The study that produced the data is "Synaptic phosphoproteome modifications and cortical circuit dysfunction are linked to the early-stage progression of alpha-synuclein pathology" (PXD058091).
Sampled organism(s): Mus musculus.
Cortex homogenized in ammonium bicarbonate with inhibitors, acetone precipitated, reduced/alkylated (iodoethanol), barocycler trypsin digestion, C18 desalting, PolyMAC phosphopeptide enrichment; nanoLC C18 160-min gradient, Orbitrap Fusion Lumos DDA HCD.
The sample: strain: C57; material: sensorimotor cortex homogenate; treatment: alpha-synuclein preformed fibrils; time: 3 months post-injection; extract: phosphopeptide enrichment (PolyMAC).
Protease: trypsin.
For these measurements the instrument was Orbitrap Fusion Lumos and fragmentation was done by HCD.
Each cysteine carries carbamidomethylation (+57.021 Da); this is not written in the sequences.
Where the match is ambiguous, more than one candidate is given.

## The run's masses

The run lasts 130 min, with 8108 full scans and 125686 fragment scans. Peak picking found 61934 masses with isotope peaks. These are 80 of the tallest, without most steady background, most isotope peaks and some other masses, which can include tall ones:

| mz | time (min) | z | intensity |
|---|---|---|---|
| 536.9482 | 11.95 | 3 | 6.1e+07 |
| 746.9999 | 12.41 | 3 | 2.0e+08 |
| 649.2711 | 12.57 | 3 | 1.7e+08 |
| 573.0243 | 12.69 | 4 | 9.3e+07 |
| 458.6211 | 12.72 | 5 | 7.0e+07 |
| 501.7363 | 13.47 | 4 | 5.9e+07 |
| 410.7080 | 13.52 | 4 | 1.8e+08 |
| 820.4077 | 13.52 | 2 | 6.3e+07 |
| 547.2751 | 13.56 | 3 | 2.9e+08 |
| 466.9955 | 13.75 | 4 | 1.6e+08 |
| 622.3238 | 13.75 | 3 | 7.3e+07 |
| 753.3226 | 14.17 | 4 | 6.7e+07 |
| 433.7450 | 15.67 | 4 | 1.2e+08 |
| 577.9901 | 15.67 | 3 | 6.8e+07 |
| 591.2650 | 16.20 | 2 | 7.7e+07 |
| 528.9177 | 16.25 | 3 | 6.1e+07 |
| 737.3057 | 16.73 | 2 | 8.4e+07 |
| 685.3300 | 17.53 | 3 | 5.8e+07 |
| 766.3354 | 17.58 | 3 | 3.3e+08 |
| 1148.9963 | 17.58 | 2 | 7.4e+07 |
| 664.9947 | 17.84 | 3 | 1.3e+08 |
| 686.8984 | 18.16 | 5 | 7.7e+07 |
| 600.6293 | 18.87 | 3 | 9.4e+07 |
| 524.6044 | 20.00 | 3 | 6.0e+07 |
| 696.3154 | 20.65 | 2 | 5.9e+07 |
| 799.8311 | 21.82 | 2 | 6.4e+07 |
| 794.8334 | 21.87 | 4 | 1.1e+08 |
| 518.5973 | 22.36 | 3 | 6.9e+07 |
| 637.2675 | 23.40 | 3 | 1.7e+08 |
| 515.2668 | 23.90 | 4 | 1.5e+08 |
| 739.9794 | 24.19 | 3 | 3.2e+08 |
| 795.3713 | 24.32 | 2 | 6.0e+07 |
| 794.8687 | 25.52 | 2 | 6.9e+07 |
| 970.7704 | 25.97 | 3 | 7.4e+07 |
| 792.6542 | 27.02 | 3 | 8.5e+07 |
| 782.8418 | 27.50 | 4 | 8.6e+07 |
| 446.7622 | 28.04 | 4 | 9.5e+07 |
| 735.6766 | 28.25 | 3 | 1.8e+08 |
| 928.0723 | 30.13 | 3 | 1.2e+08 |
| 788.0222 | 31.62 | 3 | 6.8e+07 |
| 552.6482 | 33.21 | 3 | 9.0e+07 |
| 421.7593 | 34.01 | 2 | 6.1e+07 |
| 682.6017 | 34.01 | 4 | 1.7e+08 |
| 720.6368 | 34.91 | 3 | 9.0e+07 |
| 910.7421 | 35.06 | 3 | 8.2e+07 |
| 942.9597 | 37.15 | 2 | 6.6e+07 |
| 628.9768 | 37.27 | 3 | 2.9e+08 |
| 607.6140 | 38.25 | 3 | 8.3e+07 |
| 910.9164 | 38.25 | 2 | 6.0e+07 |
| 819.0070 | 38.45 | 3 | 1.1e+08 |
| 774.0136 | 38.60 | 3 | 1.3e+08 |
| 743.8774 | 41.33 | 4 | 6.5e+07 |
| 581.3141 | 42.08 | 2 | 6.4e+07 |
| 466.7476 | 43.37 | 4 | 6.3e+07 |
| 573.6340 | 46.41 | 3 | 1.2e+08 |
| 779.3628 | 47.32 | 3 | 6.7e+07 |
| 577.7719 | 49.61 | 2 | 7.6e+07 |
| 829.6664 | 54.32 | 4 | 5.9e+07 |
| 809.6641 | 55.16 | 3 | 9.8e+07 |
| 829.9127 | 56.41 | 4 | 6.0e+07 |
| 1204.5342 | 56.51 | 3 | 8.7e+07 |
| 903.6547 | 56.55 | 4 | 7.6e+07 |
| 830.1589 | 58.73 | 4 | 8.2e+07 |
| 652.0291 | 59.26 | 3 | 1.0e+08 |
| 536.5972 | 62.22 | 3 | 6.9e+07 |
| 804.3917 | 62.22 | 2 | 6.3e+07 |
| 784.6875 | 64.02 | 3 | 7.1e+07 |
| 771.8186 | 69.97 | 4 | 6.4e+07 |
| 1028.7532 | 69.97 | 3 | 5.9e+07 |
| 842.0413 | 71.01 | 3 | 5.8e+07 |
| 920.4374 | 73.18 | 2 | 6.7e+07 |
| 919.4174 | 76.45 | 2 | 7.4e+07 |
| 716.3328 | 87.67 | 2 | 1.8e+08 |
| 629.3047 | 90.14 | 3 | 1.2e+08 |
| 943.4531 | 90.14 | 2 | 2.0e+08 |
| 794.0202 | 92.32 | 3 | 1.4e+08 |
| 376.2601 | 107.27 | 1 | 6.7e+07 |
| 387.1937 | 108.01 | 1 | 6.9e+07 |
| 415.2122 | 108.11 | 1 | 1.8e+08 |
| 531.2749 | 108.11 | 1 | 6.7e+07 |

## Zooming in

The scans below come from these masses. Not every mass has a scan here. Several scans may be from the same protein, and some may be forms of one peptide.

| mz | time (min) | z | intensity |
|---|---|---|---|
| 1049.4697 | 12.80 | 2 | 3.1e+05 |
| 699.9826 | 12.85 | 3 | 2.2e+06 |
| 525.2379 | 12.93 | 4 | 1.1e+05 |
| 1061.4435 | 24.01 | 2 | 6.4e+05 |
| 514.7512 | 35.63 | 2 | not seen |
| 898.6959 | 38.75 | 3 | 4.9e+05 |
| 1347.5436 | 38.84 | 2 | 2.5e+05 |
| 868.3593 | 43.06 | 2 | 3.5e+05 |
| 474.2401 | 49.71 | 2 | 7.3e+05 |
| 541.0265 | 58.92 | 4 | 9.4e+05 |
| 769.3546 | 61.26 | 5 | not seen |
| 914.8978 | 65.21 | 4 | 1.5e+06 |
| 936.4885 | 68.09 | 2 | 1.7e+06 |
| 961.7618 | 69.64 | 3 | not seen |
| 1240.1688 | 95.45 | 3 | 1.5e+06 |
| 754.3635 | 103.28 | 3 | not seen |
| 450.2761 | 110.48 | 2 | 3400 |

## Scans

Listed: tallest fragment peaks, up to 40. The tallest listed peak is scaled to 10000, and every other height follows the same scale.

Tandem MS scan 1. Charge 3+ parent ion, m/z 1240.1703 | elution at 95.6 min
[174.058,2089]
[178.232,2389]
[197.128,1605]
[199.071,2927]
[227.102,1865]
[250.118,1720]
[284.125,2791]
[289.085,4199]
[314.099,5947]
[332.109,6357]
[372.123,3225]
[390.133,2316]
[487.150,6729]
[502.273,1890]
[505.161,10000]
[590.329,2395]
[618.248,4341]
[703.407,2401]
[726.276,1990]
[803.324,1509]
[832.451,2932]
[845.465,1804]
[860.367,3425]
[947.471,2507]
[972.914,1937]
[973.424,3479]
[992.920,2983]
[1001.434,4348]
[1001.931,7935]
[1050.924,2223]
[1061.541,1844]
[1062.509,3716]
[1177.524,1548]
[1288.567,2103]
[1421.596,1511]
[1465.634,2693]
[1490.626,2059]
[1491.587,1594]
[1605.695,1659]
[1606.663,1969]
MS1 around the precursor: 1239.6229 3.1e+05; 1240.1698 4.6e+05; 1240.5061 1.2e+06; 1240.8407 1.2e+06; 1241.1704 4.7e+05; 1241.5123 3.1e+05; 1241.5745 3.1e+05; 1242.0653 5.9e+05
Peptide: (+42.01)-MDTDLYDEFGNYIGPELDS(+79.97)DEDDDELGRETK (99%)
Protein: 116 kDa U5 small nuclear ribonucleoprotein component (Eftud2, O08810)
Labelled peaks: 174.058: b1, 227.102: PE internal, 284.125: GPE internal, 289.085: b2, 314.099: DTD-H2O internal, 332.109: DTD internal, 372.123: b3-H2O, 390.133: b3, 487.150: b4-H2O, 505.161: b4, 590.329: y5, 618.248: b5, 703.407: y6, 803.324: y14-H3PO4++, 832.451: y7, 947.471: y8, 972.914: y17-H3PO4++, 973.424: y17-H3PO4++ iso1, 1001.434: y18-H3PO4++, 1001.931: y18-H3PO4++ iso1, 1062.509: y9, 1177.524: y10, 1288.567: y11-H2O, 1421.596: y12, 1490.626: y13-H3PO4

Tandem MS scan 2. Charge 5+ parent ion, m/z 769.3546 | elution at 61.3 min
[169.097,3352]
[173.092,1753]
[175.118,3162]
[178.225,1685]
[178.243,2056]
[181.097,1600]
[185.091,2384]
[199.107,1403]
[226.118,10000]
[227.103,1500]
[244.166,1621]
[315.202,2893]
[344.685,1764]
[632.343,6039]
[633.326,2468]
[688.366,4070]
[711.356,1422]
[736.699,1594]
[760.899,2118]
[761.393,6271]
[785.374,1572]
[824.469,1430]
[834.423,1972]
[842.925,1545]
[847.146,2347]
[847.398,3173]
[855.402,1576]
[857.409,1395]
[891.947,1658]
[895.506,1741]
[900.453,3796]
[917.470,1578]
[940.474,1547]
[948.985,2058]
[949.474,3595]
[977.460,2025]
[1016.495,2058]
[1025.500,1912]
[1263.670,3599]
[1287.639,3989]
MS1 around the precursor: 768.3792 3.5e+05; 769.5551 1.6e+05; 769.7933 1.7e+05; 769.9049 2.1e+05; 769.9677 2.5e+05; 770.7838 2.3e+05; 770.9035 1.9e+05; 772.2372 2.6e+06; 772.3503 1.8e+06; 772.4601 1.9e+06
Peptide: ATAVPDSLCKT(+79.97)PEDIST(+79.97)PPEGTKPCLQTPVTSER (15%); ATAVPDSLCKT(+79.97)PEDIS(+79.97)TPPEGTKPCLQTPVTSER (10%); ATAVPDS(+79.97)LCKTPEDIST(+79.97)PPEGTKPCLQTPVTSER (10%); ATAVPDS(+79.97)LCKT(+79.97)PEDISTPPEGTKPCLQTPVTSER (10%)
These differ only in where the modification sits.
Protein: Ankyrin-2 (Ank2, Q8C8R3), if the peptide is right
Labelled peaks (first sequence): 173.092: b2, 175.118: y1, 226.118: b3-H2O, 344.685: y6++, 688.366: y6, 842.925: y15-H2O++, 891.947: y16-NH3++, 900.453: y16++, 917.470: y8, 940.474: y17-NH3++, 948.985: y17++, 1025.500: b10-H2O, 1287.639: y11

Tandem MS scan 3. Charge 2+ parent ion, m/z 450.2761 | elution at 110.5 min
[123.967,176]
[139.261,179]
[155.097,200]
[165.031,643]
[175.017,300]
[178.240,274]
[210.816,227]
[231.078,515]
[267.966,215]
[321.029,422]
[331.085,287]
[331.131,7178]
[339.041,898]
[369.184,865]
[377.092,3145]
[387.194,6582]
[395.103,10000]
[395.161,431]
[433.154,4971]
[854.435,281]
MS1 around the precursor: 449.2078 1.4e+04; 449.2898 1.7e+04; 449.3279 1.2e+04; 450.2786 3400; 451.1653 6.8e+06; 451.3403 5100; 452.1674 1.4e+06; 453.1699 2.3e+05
Peptide: ERTLPRK (50%)
Protein: Storkhead-box protein 2 (Stox2, Q499E5), if the peptide is right
Labelled peaks: 369.184: b3-H2O, 387.194: b3

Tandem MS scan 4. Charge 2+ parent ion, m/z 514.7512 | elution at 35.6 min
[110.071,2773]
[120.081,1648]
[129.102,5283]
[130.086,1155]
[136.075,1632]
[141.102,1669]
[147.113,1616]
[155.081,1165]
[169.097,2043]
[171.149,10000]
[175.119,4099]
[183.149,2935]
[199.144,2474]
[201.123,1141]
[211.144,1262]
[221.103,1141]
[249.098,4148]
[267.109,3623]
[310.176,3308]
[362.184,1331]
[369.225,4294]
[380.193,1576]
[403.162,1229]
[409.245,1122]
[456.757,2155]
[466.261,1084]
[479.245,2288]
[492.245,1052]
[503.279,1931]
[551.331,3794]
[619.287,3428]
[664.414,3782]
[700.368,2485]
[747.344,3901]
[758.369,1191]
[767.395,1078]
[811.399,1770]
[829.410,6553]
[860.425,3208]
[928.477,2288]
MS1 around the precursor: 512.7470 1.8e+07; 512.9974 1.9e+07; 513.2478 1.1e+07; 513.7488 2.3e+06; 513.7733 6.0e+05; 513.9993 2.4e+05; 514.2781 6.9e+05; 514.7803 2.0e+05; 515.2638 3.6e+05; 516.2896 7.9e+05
Peptide: EHLLS(+79.97)PPR (98%)
Protein: Protein shisa-7 (Shisa7, Q8C3Q5)
Labelled peaks: 110.071: imm H, 175.119: y1, 249.098: b2-H2O, 267.109: b2, 362.184: b3-H2O, 369.225: y3, 380.193: b3, 551.331: y5-H3PO4, 664.414: y6-H3PO4
Apparently also in the isolation window: VVEGSFVYK [z=2] - 147.113: y1, 199.144: b2, 310.176: y2, 409.245: y3, 700.368: y6, 829.410: y7, 928.477: y8

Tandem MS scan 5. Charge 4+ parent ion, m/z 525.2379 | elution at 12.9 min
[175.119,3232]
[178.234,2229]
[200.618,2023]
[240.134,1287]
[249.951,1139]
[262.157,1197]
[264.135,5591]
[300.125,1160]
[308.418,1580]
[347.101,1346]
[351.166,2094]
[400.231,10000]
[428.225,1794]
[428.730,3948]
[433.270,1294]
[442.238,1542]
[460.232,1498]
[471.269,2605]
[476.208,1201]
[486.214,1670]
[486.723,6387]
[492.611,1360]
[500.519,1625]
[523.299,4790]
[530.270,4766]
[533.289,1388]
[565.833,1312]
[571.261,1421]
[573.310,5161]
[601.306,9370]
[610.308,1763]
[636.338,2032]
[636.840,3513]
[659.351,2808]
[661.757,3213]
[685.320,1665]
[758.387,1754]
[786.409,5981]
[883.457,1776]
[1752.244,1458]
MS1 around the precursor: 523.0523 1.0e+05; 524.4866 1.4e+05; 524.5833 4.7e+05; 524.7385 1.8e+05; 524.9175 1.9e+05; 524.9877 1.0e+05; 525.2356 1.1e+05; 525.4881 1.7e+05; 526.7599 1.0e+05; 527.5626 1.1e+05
Peptide: DACKKS(+79.97)PEQESVSTAPQR (75%); DACKKSPEQES(+79.97)VSTAPQR (15%)
These differ only in where the modification sits.
Protein: Spartin (Spart, Q8R1X6)
Labelled peaks (first sequence): 175.119: y1, 200.618: y3++, 347.101: b3, 400.231: y3, 471.269: y4, 659.351: y6, 661.757: b11-H2O++

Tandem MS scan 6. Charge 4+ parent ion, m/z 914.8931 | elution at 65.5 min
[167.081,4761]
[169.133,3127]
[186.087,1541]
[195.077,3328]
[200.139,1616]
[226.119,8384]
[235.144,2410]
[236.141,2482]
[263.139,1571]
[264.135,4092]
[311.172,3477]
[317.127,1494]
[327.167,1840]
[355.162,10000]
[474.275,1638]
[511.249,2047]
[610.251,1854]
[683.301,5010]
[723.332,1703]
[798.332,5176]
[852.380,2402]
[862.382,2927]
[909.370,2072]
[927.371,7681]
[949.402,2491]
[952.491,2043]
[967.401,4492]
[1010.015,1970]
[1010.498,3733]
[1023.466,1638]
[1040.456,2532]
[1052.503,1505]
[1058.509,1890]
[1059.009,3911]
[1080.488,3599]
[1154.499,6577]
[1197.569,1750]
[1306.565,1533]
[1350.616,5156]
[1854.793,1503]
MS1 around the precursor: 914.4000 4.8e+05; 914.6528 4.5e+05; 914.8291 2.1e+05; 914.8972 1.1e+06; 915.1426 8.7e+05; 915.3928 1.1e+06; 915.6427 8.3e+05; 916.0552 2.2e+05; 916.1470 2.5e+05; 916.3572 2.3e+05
Peptide: YVSS(+79.97)DGTEKEEVTMQGMPQEPVNIEDGDNYSK (35%); YVS(+79.97)SDGTEKEEVTMQGMPQEPVNIEDGDNYSK (30%); YVSSDGT(+79.97)EKEEVTMQGMPQEPVNIEDGDNYSK (15%); YVSSDGTEKEEVT(+79.97)MQGMPQEPVNIEDGDNYSK (10%)
These differ only in where the modification sits.
Protein: Ankyrin-2 (Ank2, Q8C8R3)
Labelled peaks (first sequence): 235.144: a2, 263.139: b2, 311.172: PVN internal, 317.127: MQG internal, 355.162: PQE internal, 511.249: y4, 683.301: y6, 798.332: y7, 862.382: b16-H3PO4++, 927.371: y8, 1040.456: y9, 1154.499: y10, 1350.616: y12, 1854.793: b17-H3PO4

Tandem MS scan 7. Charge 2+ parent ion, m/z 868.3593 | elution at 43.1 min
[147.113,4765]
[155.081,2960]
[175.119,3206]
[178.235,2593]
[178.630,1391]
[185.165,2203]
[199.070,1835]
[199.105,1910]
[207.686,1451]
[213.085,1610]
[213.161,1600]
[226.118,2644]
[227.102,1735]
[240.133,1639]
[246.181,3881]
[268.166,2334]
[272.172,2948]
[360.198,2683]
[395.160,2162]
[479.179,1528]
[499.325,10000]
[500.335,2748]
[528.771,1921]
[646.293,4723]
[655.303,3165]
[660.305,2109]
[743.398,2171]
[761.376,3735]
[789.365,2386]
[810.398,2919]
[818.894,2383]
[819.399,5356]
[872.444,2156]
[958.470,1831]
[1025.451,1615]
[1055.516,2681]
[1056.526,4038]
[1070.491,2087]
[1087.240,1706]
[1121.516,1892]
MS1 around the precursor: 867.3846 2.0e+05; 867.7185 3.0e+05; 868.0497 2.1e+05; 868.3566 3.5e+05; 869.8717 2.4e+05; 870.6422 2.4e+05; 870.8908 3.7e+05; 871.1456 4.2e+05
Peptide: VLS(+79.97)STS(+79.97)EEDEPGVVK (40%); VLSS(+79.97)TS(+79.97)EEDEPGVVK (30%); VLSST(+79.97)S(+79.97)EEDEPGVVK (10%); VLSS(+79.97)T(+79.97)SEEDEPGVVK (5%)
These differ only in where the modification sits.
Protein: Ncoa7 protein (Ncoa7, B9EIW5)
Labelled peaks (first sequence): 147.113: y1, 185.165: a2, 213.161: b2, 246.181: y2, 499.325: y5, 743.398: y7, 872.444: y8, 1070.491: y10-H3PO4

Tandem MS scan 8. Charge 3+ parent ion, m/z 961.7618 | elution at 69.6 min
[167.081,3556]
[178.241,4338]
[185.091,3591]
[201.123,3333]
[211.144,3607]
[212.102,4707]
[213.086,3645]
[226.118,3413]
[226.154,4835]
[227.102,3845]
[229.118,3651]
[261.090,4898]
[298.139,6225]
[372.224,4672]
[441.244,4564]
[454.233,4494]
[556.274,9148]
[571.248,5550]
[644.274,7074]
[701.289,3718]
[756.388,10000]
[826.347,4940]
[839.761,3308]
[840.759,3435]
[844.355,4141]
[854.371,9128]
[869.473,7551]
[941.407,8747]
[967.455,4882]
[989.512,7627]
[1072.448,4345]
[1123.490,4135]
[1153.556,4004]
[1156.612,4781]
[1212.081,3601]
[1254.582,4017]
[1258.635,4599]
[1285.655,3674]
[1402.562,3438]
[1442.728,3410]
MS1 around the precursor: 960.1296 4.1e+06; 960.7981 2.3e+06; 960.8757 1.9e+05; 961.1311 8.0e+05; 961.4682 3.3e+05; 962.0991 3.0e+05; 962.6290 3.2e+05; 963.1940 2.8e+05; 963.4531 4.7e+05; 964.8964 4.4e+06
Peptide: EAPKEECPEAMEVETSVISIDS(+79.97)PQK (99%)
Protein: TP53-binding protein 1 (Tp53bp1, P70399)
Labelled peaks: 201.123: IS internal, 226.118: PQ internal, 226.154: PK internal, 227.102: PE internal, 229.118: EV internal, 261.090: ME internal, 298.139: b3, 372.224: y3, 441.244: y4-H3PO4, 556.274: y5-H3PO4, 571.248: b10++, 644.274: PKEEC internal, 701.289: b12++, 756.388: y7-H3PO4, 826.347: b7-H2O, 844.355: b7, 854.371: y7, 869.473: y8-H3PO4, 941.407: b8, 967.455: y8, 1153.556: y10

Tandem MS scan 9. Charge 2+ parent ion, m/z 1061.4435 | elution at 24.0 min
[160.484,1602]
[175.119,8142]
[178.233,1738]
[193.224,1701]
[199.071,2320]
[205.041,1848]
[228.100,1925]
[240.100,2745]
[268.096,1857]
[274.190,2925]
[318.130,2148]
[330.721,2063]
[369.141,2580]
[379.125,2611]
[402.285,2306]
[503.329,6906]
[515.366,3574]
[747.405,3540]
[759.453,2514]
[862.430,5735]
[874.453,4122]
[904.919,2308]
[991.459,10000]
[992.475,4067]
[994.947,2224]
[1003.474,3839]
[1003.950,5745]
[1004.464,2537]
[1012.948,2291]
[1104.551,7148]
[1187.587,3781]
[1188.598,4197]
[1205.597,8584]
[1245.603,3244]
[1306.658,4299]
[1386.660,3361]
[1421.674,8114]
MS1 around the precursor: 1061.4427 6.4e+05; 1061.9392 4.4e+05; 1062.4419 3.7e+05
Peptide: ES(+79.97)SESTNTTIEDEDTKVR isolated at M+1 (65%); GSTES(+79.97)CNTTTEDEDLKVR (10%); GST(+79.97)ESCNTTTEDEDLKVR (10%)
Protein: Calcium/calmodulin-dependent protein kinase type II subunit alpha (Camk2a, P11798), if the peptide is right
Labelled peaks (first sequence): 175.119: y1, 199.071: b2-H3PO4, 274.190: y2, 318.130: EST internal, 402.285: y3, 503.329: y4, 747.405: y6, 862.430: y7, 991.459: y8, 1104.551: y9, 1187.587: y10-H2O, 1188.598: y10-NH3, 1205.597: y10, 1306.658: y11

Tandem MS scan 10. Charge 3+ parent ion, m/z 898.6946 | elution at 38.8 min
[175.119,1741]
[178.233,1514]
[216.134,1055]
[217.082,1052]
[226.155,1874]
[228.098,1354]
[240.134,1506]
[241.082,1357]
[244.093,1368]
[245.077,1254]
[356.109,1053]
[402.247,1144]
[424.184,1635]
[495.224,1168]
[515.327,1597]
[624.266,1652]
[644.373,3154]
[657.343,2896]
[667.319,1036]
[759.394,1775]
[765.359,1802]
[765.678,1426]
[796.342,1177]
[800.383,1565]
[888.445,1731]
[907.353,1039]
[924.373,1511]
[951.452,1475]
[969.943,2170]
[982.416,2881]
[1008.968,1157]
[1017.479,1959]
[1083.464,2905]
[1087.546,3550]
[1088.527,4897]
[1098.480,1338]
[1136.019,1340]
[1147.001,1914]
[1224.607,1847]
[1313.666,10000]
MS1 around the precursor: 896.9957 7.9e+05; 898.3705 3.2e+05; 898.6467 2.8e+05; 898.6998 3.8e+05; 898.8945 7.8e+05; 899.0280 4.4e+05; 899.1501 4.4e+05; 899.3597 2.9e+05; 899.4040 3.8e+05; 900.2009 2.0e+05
Peptide: SENESLS(+79.97)PEESENVTGEESSGSMAK (40%); SENES(+79.97)LSPEESENVTGEESSGSMAK (10%)
These differ only in where the modification sits.
Protein: Actin-histidine N-methyltransferase (Setd3, Q91WC0), if the peptide is right
Labelled peaks (first sequence): 217.082: b2, 796.342: y8, 982.416: y10, 1083.464: y11

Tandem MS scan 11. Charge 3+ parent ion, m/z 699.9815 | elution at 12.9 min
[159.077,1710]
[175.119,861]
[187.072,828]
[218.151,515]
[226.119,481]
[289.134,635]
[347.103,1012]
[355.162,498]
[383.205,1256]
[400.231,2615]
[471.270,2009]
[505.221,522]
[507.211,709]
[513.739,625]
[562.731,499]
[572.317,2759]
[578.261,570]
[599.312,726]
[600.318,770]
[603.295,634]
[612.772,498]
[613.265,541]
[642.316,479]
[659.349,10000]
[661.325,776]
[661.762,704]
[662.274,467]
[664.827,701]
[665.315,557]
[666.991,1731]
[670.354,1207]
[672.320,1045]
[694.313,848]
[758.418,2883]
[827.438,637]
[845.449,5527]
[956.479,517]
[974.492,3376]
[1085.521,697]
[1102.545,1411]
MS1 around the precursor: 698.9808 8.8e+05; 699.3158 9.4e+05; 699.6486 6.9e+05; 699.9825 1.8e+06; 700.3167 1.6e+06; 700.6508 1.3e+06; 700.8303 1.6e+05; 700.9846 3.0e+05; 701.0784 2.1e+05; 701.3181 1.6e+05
Peptide: DACKKS(+79.97)PEQESVSTAPQR (99%)
Protein: Spartin (Spart, Q8R1X6)
Labelled peaks: 159.077: a2, 175.119: y1, 187.072: b2, 226.119: PQ internal, 289.134: CK internal, 347.103: b3, 355.162: PEQ internal, 383.205: y3-NH3, 400.231: y3, 471.270: y4, 513.739: b9-H3PO4++, 562.731: b9++, 572.317: y5, 578.261: b10-H3PO4++, 603.295: b5, 642.316: y6-NH3, 659.349: y6, 661.762: b11-H2O++, 664.827: y12++, 672.320: b6-H3PO4, 694.313: precursor-NH3+++, 758.418: y7, 827.438: y8-H2O, 845.449: y8, 956.479: y9-H2O, 974.492: y9, 1085.521: y10-NH3, 1102.545: y10

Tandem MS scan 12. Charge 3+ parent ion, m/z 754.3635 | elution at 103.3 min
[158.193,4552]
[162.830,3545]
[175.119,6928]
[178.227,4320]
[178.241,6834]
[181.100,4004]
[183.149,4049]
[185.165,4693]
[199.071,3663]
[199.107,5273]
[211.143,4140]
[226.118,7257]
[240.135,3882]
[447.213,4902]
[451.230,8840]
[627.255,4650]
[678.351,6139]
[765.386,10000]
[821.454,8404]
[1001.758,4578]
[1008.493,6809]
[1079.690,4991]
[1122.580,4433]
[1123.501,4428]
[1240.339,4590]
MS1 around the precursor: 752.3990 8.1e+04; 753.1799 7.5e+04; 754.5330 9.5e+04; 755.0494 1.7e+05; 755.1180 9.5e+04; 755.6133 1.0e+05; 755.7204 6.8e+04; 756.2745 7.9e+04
Peptide: KTS(+79.97)LVIVESTDDQSQVFER (50%); KT(+79.97)SLVIVESTDDQSQVFER (35%)
These differ only in where the modification sits.
Protein: Ankyrin-2 (Ank2, Q8C8R3)
Labelled peaks (first sequence): 175.119: y1, 226.118: y3++, 451.230: y3, 678.351: y5, 765.386: y6, 821.454: b7, 1123.501: y9

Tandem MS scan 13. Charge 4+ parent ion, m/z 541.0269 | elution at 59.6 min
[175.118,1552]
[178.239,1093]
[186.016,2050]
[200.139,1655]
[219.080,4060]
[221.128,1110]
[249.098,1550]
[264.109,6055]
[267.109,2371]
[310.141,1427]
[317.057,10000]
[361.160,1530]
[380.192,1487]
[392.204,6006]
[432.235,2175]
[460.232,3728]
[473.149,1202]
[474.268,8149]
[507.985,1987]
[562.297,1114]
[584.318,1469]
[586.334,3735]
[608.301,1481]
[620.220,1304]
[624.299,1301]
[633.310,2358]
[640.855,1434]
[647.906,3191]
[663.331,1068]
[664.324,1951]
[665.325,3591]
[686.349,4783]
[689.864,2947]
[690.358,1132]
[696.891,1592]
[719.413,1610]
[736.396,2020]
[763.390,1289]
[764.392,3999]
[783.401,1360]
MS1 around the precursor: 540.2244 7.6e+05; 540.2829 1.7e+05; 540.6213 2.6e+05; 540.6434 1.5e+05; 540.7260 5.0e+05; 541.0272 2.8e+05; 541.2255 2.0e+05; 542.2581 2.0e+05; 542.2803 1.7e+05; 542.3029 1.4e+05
Relative to scan 4, the neutral mass is about 1132.59 Da heavier. The peaks in common include scan 4's b2, b3 and y1.
Peptide: EHLLS(+79.97)PPRSPALPPDPTTR (75%); EHLLSPPRS(+79.97)PALPPDPTTR (15%)
These differ only in where the modification sits.
Protein: Protein shisa-7 (Shisa7, Q8C3Q5)
Labelled peaks (first sequence): 175.118: y1, 249.098: b2-H2O, 267.109: b2, 310.141: PPD internal, 380.192: b3, 392.204: y7++, 460.232: b12+++, 474.268: y4, 562.297: b5-H3PO4, 584.318: b11-H3PO4++, 624.299: b11-H2O++, 633.310: b11++, 640.855: b12-H3PO4++, 686.349: y6, 783.401: y7

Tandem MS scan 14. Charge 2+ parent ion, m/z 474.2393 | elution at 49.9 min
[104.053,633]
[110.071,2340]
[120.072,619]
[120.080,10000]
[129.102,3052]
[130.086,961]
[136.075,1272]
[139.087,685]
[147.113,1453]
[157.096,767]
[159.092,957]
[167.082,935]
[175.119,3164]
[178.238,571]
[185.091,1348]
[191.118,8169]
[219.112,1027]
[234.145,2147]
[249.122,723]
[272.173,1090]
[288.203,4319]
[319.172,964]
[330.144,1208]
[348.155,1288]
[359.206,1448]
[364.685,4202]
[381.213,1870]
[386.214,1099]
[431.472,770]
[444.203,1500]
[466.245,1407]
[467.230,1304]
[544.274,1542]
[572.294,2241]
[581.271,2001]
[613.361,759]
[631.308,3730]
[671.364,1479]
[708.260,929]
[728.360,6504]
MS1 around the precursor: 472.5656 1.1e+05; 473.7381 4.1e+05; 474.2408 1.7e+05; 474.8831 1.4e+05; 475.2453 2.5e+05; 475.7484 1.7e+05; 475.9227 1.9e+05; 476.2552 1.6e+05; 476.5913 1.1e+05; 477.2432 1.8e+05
Peptide: no peptide assigned

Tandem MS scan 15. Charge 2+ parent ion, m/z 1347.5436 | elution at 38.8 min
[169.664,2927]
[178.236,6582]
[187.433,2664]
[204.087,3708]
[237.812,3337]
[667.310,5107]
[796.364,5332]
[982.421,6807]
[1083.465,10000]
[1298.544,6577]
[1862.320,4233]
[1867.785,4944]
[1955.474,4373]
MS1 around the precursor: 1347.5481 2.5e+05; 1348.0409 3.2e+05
Peptide: SENESLS(+79.97)PEESENVTGEESSGSMAK (35%); SENES(+79.97)LSPEESENVTGEESSGSMAK (10%); S(+79.97)ENESLSPEESENVTGEESSGSMAK (10%)
These differ only in where the modification sits.
Protein: Actin-histidine N-methyltransferase (Setd3, Q91WC0), if the peptide is right
Labelled peaks (first sequence): 667.310: y7, 796.364: y8, 982.421: y10, 1083.465: y11, 1298.544: precursor-H3PO4++, 1867.785: y18

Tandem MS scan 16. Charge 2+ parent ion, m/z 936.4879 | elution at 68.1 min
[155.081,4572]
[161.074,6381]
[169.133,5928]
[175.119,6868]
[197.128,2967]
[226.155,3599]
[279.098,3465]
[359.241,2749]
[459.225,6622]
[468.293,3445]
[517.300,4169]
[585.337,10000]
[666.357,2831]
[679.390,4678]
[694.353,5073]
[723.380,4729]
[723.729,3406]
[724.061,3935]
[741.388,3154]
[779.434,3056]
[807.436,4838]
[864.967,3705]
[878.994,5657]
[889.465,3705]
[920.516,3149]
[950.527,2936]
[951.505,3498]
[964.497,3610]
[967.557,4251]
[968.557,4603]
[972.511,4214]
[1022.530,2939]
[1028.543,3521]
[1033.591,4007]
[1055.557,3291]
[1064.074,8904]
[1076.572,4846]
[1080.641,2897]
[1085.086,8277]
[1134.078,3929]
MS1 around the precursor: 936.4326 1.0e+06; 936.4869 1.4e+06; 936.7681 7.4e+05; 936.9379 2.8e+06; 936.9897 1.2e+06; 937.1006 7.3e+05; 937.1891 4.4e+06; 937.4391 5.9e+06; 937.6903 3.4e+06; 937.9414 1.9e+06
Peptide: LVSQEHLLLSS(+79.97)PEALR (75%); LVSQEHLLLS(+79.97)SPEALR (10%)
These differ only in where the modification sits.
Protein: Protein shisa-7 (Shisa7, Q8C3Q5)
Labelled peaks (first sequence): 175.119: y1, 359.241: y3, 517.300: b9++, 585.337: y5, 666.357: a6, 694.353: b6, 741.388: y7-H3PO4, 807.436: b7, 920.516: b8, 967.557: y9-H3PO4, 968.557: y9-H3PO4 iso1, 1033.591: b9, 1080.641: y10-H3PO4

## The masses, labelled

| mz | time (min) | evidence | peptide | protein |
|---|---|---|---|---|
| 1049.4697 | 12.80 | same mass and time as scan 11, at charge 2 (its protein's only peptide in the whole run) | DACKKS(+79.97)PEQESVSTAPQR | Spart (rests on one peptide) |
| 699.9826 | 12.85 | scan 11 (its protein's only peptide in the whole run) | DACKKS(+79.97)PEQESVSTAPQR | Spart (rests on one peptide) |
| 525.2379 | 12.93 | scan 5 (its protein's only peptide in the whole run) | DACKKS(+79.97)PEQESVSTAPQR (site uncertain) | Spart (rests on one peptide) |
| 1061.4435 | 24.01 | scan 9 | ES(+79.97)SESTNTTIEDEDTKVR isolated at M+1 (uncertain) | Camk2a, if the peptide is right |
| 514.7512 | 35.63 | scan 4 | EHLLS(+79.97)PPR | Shisa7 |
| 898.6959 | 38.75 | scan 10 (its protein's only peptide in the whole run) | SENESLS(+79.97)PEESENVTGEESSGSMAK (only a guess) | Setd3, if the peptide is right (rests on one peptide) |
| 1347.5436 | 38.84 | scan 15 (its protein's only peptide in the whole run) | SENESLS(+79.97)PEESENVTGEESSGSMAK (only a guess) | Setd3, if the peptide is right (rests on one peptide) |
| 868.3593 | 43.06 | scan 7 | VLS(+79.97)STS(+79.97)EEDEPGVVK (site uncertain) | Ncoa7 |
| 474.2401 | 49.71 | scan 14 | unassigned | - |
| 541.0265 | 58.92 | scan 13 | EHLLS(+79.97)PPRSPALPPDPTTR (site uncertain) | Shisa7 |
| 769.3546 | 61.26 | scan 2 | ATAVPDSLCKT(+79.97)PEDIST(+79.97)PPEGTKPCLQTPVTSER (only a guess) | Ank2, if the peptide is right |
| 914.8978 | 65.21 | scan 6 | YVSS(+79.97)DGTEKEEVTMQGMPQEPVNIEDGDNYSK (site uncertain) | Ank2 |
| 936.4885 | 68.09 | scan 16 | LVSQEHLLLSS(+79.97)PEALR (site uncertain) | Shisa7 |
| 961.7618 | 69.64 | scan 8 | EAPKEECPEAMEVETSVISIDS(+79.97)PQK | Tp53bp1 |
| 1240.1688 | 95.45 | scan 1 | (+42.01)-MDTDLYDEFGNYIGPELDS(+79.97)DEDDDELGRETK | Eftud2 |
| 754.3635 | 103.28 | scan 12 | KTS(+79.97)LVIVESTDDQSQVFER (site uncertain) | Ank2 |
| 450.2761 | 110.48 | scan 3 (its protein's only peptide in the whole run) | ERTLPRK (only a guess) | Stox2, if the peptide is right (rests on one peptide) |

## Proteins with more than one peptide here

- Scans 4, 13 and 16: 3 peptides of Protein shisa-7 (Shisa7, Q8C3Q5). These scans cover residues 428-443 and 447-465 of its 558 residues.
- Scans 6 and 12: 2 peptides of Ankyrin-2 (Ank2, Q8C8R3). These scans cover residues 3784-3802 and 3848-3879 of its 3898 residues. Scan 2 may belong here too.